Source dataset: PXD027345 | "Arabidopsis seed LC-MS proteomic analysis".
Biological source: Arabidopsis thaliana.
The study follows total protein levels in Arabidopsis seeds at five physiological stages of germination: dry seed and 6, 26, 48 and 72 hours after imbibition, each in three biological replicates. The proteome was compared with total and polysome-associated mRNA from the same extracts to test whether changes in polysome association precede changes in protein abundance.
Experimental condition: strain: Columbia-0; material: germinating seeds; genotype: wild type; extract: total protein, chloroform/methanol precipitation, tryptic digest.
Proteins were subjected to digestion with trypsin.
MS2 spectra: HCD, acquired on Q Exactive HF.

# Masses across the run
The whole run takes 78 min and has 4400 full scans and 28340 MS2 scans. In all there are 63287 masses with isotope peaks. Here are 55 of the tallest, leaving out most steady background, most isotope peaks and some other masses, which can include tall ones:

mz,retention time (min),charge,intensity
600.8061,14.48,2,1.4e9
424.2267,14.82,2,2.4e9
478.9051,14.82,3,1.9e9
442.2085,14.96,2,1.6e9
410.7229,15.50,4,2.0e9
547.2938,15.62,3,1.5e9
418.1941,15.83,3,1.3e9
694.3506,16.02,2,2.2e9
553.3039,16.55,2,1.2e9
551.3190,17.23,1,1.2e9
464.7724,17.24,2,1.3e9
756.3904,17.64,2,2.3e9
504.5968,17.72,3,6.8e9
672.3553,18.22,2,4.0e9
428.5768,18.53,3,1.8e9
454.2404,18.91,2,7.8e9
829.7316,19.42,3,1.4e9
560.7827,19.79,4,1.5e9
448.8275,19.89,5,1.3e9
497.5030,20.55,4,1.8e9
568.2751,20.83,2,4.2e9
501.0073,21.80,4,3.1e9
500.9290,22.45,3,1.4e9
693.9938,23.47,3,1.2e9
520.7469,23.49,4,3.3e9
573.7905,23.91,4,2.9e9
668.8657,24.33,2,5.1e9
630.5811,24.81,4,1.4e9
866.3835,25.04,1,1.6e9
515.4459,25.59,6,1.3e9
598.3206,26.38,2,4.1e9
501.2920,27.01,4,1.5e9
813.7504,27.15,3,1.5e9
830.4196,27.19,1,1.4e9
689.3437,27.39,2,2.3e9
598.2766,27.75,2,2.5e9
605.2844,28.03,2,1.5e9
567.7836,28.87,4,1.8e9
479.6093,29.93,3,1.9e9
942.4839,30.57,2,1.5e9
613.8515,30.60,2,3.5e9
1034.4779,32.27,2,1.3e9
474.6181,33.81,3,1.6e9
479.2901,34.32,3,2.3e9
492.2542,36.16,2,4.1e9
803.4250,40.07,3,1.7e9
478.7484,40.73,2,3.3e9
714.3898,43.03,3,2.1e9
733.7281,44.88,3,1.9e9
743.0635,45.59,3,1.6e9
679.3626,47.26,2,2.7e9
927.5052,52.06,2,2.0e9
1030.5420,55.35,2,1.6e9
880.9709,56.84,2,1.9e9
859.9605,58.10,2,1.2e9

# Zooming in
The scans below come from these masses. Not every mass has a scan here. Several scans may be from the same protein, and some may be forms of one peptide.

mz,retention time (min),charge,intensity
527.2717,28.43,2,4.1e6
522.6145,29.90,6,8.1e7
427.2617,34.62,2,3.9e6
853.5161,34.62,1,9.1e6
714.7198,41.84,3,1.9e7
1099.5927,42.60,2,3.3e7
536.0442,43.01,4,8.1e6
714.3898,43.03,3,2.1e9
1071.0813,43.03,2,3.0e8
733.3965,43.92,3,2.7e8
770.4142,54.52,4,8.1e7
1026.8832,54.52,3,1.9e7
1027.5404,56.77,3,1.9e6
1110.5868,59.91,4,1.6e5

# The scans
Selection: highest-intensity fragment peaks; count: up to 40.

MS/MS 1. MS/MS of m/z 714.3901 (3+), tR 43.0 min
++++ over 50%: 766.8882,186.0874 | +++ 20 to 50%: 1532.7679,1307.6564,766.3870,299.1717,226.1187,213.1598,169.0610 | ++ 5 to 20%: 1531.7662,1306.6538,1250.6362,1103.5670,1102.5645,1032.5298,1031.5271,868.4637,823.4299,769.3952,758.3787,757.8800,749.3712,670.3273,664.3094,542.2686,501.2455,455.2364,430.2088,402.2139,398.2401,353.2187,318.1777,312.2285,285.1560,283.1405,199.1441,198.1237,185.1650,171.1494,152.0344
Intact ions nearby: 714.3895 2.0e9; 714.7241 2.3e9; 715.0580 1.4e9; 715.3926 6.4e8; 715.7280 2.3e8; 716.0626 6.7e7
Best match: GQLVVIPQGFAYVVQSHGNK 99%
Source protein: 12S seed storage protein CRC (CRC, Q96318)
Peak labels:
169.0610	b2-NH3
171.1494	int(VV-CO)
185.1650	int(LV-CO)
186.0874	b2
198.1237	int(PQ-CO)
199.1441	int(VV)
213.1598	int(LV)
226.1187	int(PQ)
283.1405	int(PQG)
299.1717	b3
312.2285	int(LVV)
318.1777	y3
398.2401	b4
430.2088	int(PQGF)
455.2364	y4
501.2455	int(PQGFA)
542.2686	y5
664.3094	int(PQGFAY)
670.3273	y6
757.8800	y14-NH3²⁺
758.3787	y14-NH3²⁺+i
766.3870	y14²⁺
769.3952	y7
868.4637	y8
1031.5271	y9
1032.5298	y9+i
1102.5645	y10
1103.5670	y10+i
1306.6538	y12
1531.7662	y14

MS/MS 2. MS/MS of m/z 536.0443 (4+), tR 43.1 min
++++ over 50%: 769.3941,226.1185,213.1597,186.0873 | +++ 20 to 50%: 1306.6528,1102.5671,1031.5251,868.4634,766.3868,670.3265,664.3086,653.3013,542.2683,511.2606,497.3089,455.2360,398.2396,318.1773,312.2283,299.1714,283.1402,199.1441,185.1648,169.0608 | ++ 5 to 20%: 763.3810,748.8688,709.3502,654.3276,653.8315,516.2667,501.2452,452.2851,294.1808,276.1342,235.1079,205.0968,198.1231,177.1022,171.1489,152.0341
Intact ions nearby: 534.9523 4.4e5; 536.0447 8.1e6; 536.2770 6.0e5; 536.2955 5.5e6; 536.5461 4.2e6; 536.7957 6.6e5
The same neutral mass as scan 1, at another charge and at about the same time. The peaks in common include scan 1's y5, y6, y7, y8, y9, y10, y12 and y14²⁺.
Best match: GQLVVIPQGFAYVVQSHGNK 99%
Source protein: 12S seed storage protein CRC (CRC, Q96318)
Peak labels:
169.0608	b2-NH3
171.1489	int(VV-CO)
177.1022	int(GF-CO)
185.1648	int(LV-CO)
186.0873	b2
198.1231	int(PQ-CO)
199.1441	int(VV)
205.0968	int(GF)
213.1597	int(LV)
226.1185	int(PQ)
235.1079	int(AY)
276.1342	int(GFA)
283.1402	int(PQG)
299.1714	b3
312.2283	int(LVV)
318.1773	y3
398.2396	b4
455.2360	y4
497.3089	b5
501.2452	int(PQGFA)
511.2606	y14³⁺
516.2667	y9²⁺
542.2683	y5
653.3013	y6-NH3
653.8315	y12²⁺
654.3276	y12²⁺+i
664.3086	int(PQGFAY)
670.3265	y6
709.3502	y13-NH3²⁺
766.3868	y14²⁺
769.3941	y7
868.4634	y8
1031.5251	y9
1102.5671	y10
1306.6528	y12

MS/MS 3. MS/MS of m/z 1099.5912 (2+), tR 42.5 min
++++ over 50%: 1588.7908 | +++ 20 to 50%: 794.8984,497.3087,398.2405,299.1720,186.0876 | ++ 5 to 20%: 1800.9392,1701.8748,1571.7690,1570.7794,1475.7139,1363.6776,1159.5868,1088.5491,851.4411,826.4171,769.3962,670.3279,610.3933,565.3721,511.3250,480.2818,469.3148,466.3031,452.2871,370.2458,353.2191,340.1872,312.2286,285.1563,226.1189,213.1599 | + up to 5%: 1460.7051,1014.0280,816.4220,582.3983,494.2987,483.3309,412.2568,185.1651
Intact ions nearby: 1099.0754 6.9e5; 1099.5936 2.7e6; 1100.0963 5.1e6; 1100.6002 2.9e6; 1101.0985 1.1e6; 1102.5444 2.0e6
Best match: no reliable match

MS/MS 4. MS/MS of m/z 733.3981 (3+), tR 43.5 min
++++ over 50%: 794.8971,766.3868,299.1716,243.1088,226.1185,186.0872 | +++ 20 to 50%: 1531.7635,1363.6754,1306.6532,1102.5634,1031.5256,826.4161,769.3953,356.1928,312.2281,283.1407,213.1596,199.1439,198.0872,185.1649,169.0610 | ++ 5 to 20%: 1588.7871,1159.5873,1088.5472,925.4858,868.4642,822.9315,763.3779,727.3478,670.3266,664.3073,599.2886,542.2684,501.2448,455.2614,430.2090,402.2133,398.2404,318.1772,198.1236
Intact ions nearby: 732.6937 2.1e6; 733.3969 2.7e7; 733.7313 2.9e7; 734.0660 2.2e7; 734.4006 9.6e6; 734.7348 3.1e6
Best match: GQLVVIPQGFAYVVQSH[Carbamidomethyl]GNK 40%; or [Carbamidomethyl]-GQLVVIPQGFAYVVQSHGNK 15%
Source protein: 12S seed storage protein CRC (CRC, Q96318), if the peptide is right
Peak labels under the best match:
169.0610	b2-NH3
186.0872	b2
283.1407	int(PQG)
299.1716	b3
312.2281	int(LVV)
318.1772	y3
398.2404	b4
430.2090	int(PQGF)
501.2448	int(PQGFA)
599.2886	y5
664.3073	int(PQGFAY)
727.3478	y6
794.8971	y14²⁺
826.4161	y7
925.4858	y8
1088.5472	y9
1159.5873	y10
1306.6532	y11
1363.6754	y12
1588.7871	y14

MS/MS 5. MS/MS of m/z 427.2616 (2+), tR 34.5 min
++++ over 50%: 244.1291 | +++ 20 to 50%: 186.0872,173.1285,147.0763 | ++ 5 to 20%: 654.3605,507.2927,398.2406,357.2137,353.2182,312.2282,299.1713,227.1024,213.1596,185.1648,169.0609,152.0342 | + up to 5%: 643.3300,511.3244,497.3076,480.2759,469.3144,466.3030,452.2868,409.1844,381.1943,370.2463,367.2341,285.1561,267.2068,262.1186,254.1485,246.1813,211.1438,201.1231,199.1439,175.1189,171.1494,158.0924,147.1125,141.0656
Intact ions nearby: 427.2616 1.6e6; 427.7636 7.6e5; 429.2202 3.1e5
Against scan 2, the neutral mass is about 1287.64 Da lighter. Shared peaks include that scan's b2, b3, b4 and b5.
Best match: GQLVVIPQ 99%
Source protein: 12S seed storage protein CRC (CRC, Q96318)
Peak labels:
147.0763	y1
158.0924	a2
169.0609	b2-NH3
171.1494	int(VV-CO)
185.1648	int(LV-CO)
186.0872	b2
199.1439	int(VV)
211.1438	int(IP)
213.1596	int(LV)
227.1024	y2-NH3
244.1291	y2
299.1713	b3
312.2282	int(LVV)
357.2137	y3
370.2463	a4
398.2406	b4
469.3144	a5
497.3076	b5

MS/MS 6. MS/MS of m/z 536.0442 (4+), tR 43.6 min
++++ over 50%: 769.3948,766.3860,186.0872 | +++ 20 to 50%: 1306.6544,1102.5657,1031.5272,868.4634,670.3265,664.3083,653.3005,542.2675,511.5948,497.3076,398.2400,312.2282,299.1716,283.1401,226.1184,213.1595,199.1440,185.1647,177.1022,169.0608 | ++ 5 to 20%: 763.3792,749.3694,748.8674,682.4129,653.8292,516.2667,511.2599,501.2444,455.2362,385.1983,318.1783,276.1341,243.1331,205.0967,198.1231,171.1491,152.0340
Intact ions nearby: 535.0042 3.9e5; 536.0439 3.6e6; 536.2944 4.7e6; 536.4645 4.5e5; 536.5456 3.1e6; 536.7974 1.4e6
The same precursor as scan 2. The peaks in common include scan 2's y8, y9, y9²⁺, y10, y12, y12²⁺, y14²⁺ and y14³⁺.
Best match: GQLVVIPQGFAYVVQSHGNK 99%
Source protein: 12S seed storage protein CRC (CRC, Q96318)
Peak labels:
169.0608	b2-NH3
171.1491	int(VV-CO)
177.1022	int(GF-CO)
185.1647	int(LV-CO)
186.0872	b2
198.1231	int(PQ-CO)
199.1440	int(VV)
205.0967	int(GF)
213.1595	int(LV)
226.1184	int(PQ)
276.1341	int(GFA)
283.1401	int(PQG)
299.1716	b3
312.2282	int(LVV)
318.1783	y3
385.1983	y7²⁺
398.2400	b4
455.2362	y4
497.3076	b5
501.2444	int(PQGFA)
511.2599	y14³⁺
511.5948	y14³⁺+i
516.2667	y9²⁺
542.2675	y5
653.3005	y6-NH3
653.8292	y12²⁺
664.3083	int(PQGFAY)
670.3265	y6
766.3860	y14²⁺
769.3948	y7
868.4634	y8
1031.5272	y9
1102.5657	y10
1306.6544	y12

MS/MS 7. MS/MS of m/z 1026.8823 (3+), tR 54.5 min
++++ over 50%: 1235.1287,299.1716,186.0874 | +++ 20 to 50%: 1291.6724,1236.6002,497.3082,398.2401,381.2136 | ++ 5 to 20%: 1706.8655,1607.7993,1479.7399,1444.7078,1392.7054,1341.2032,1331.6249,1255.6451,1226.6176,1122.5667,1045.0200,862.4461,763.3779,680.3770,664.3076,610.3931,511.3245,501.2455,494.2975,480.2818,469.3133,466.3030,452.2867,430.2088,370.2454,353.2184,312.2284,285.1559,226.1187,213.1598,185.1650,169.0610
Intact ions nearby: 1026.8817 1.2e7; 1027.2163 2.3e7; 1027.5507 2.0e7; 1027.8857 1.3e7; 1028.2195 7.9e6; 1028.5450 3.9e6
Relative to scan 1, the neutral mass is about 937.48 Da heavier. The peaks in common include scan 1's b2, b3 and b4. Moved by the same mass: scan 1's y3 to 1255.6451 (y10 here), y4 to 1392.7054 (y11 here), y5 to 1479.7399 (y12 here), y6 to 1607.7993 (y13 here), y7 to 1706.8655 (y14 here).
Best match: GQLVVIPQGFAYVVQSHGNKFEWISFK 99%
Source protein: 12S seed storage protein CRC (CRC, Q96318)
Peak labels:
169.0610	b2-NH3
185.1650	int(LV-CO)
186.0874	b2
213.1598	int(LV)
226.1187	int(PQ)
299.1716	b3
312.2284	int(LVV)
370.2454	a4
381.2136	y3
398.2401	b4
430.2088	int(PQGF)
469.3133	a5
480.2818	b5-NH3
494.2975	y4
497.3082	b5
501.2455	int(PQGFA)
610.3931	b6
664.3076	int(PQGFAY)
680.3770	y5
1122.5667	y19²⁺
1226.6176	y21-NH3²⁺
1235.1287	y21²⁺
1255.6451	y10
1291.6724	y22²⁺
1341.2032	y23²⁺
1392.7054	y11
1479.7399	y12
1607.7993	y13
1706.8655	y14

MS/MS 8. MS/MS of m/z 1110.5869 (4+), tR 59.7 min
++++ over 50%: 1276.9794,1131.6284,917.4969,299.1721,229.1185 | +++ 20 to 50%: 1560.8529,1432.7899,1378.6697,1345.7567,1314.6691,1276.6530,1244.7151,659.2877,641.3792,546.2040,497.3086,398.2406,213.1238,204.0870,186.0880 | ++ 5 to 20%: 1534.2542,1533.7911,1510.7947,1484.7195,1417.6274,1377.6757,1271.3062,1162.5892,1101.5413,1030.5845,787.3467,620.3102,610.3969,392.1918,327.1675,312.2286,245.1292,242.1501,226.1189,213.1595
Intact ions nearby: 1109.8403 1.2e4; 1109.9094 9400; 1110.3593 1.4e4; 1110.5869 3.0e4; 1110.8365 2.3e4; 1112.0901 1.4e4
Best match: GQLVVIPQGFAYVVQSHGNKFEWISFKTNENAMISTLAGR selected as M+2 50%
Source protein: 12S seed storage protein CRC (CRC, Q96318), if the peptide is right
Peak labels:
186.0880	b2
242.1501	int(LAG)
299.1721	b3
312.2286	int(LVV)
398.2406	b4
497.3086	b5
610.3969	b6
1162.5892	y11
1377.6757	y13
1378.6697	y13+i

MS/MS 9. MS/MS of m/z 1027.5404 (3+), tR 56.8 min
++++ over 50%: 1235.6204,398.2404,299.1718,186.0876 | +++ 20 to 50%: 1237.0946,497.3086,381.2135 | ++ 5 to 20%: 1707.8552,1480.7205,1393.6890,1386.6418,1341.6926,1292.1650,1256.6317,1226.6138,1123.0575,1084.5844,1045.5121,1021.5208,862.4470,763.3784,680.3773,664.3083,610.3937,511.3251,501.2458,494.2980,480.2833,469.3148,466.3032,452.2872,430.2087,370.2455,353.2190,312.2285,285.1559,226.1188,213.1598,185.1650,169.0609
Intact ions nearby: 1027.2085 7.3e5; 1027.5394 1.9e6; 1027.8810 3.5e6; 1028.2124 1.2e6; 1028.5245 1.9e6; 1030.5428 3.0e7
Best match: GQLVVIPQGFAYVVQSHGN[Deamidated]KFEWISFK selected as M+1 90%
Source protein: 12S seed storage protein CRC (CRC, Q96318)
Peak labels:
169.0609	b2-NH3
185.1650	int(LV-CO)
186.0876	b2
213.1598	int(LV)
226.1188	int(PQ)
299.1718	b3
312.2285	int(LVV)
370.2455	a4
381.2135	y3
398.2404	b4
430.2087	int(PQGF)
469.3148	a5
480.2833	b5-NH3
494.2980	y4
497.3086	b5
501.2458	int(PQGFA)
610.3937	b6
664.3083	int(PQGFAY)
680.3773	y5
1084.5844	y8
1123.0575	y19²⁺
1226.6138	y21-H2O²⁺
1235.6204	y21²⁺
1256.6317	y10
1292.1650	y22²⁺
1341.6926	y23²⁺
1393.6890	y11
1480.7205	y12
1707.8552	y14

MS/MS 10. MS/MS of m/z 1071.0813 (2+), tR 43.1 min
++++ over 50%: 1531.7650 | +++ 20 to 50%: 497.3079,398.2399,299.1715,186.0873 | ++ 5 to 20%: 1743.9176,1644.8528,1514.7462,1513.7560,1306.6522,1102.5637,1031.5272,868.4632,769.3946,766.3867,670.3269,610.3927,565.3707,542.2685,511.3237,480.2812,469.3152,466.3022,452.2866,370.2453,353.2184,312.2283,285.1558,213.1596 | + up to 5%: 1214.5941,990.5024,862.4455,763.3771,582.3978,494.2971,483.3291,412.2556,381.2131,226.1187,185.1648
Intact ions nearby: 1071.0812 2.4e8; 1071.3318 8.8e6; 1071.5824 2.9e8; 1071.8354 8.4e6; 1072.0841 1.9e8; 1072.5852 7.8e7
Same neutral mass as scan 2, in a different charge state and at about the same time. Shared peaks include scan 2's y5, y6, y7, y8, y9, y10, y12 and y14²⁺.
Best match: GQLVVIPQGFAYVVQSHGNK 99%
Source protein: 12S seed storage protein CRC (CRC, Q96318)
Peak labels:
185.1648	int(LV-CO)
186.0873	b2
213.1596	int(LV)
226.1187	int(PQ)
299.1715	b3
312.2283	int(LVV)
370.2453	a4
381.2131	b4-NH3
398.2399	b4
469.3152	a5
480.2812	b5-NH3
497.3079	b5
542.2685	y5
582.3978	a6
610.3927	b6
670.3269	y6
766.3867	y14²⁺
769.3946	y7
868.4632	y8
1031.5272	y9
1102.5637	y10
1306.6522	y12
1513.7560	y14-H2O
1514.7462	y14-NH3
1531.7650	y14
1644.8528	y15
1743.9176	y16

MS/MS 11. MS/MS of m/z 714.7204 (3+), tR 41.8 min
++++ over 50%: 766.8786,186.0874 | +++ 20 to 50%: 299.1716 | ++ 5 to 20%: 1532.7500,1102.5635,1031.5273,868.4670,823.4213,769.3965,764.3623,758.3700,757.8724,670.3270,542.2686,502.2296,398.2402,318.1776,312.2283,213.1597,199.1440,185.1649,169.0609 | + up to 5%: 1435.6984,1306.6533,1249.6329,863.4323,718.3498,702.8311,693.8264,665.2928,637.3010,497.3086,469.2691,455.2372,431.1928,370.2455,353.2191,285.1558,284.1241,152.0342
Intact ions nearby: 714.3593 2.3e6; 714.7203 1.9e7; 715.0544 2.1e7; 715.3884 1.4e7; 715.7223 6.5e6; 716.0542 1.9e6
Against scan 1, this peptide measures about 0.99 Da heavier. The peaks in common include scan 1's y4, y5, y6, y7, y8, y9, y10 and y12. Moved by the same mass, divided by the ion's charge: scan 1's y14 to 1532.7500, y14²⁺ to 766.8786.
Best match: GQLVVIPQ[Deamidated]GFAYVVQSHGNK 99%
Source protein: 12S seed storage protein CRC (CRC, Q96318)
Peak labels:
169.0609	b2-NH3
185.1649	int(LV-CO)
186.0874	b2
199.1440	int(VV)
213.1597	int(LV)
284.1241	int(PQ[Deamidated]G)
299.1716	b3
312.2283	int(LVV)
318.1776	y3
370.2455	a4
398.2402	b4
431.1928	int(PQ[Deamidated]GF)
455.2372	y4
497.3086	b5
502.2296	int(PQ[Deamidated]GFA)
542.2686	y5
665.2928	int(PQ[Deamidated]GFAY)
670.3270	y6
718.3498	y13²⁺
757.8724	y14-H2O²⁺
758.3700	y14-NH3²⁺
766.8786	y14²⁺
769.3965	y7
823.4213	y15²⁺
868.4670	y8
1031.5273	y9
1102.5635	y10
1249.6329	y11
1306.6533	y12
1435.6984	y13
1532.7500	y14

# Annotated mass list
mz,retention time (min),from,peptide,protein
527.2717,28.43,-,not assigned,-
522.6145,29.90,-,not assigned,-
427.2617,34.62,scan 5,GQLVVIPQ,CRC
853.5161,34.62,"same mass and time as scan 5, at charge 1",GQLVVIPQ,CRC
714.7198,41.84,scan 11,GQLVVIPQ[Deamidated]GFAYVVQSHGNK,CRC
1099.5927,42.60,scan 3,not assigned,-
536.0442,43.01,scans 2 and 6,GQLVVIPQGFAYVVQSHGNK,CRC
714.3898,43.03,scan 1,GQLVVIPQGFAYVVQSHGNK,CRC
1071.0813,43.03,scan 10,GQLVVIPQGFAYVVQSHGNK,CRC
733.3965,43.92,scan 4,GQLVVIPQGFAYVVQSH[Carbamidomethyl]GNK (only a guess),"CRC, if the peptide is right"
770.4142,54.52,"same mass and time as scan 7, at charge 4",GQLVVIPQGFAYVVQSHGNKFEWISFK,CRC
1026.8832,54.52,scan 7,GQLVVIPQGFAYVVQSHGNKFEWISFK,CRC
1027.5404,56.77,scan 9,GQLVVIPQGFAYVVQSHGN[Deamidated]KFEWISFK selected as M+1,CRC
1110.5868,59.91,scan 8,GQLVVIPQGFAYVVQSHGNKFEWISFKTNENAMISTLAGR selected as M+2 (only a guess),"CRC, if the peptide is right"

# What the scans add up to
- Scans 1, 2, 5, 6, 7, 9, 10 and 11: 3 peptides of 12S seed storage protein CRC (CRC, Q96318). These scans cover residues 432-458 of its 524 residues. Scans 4 and 8 may belong here too.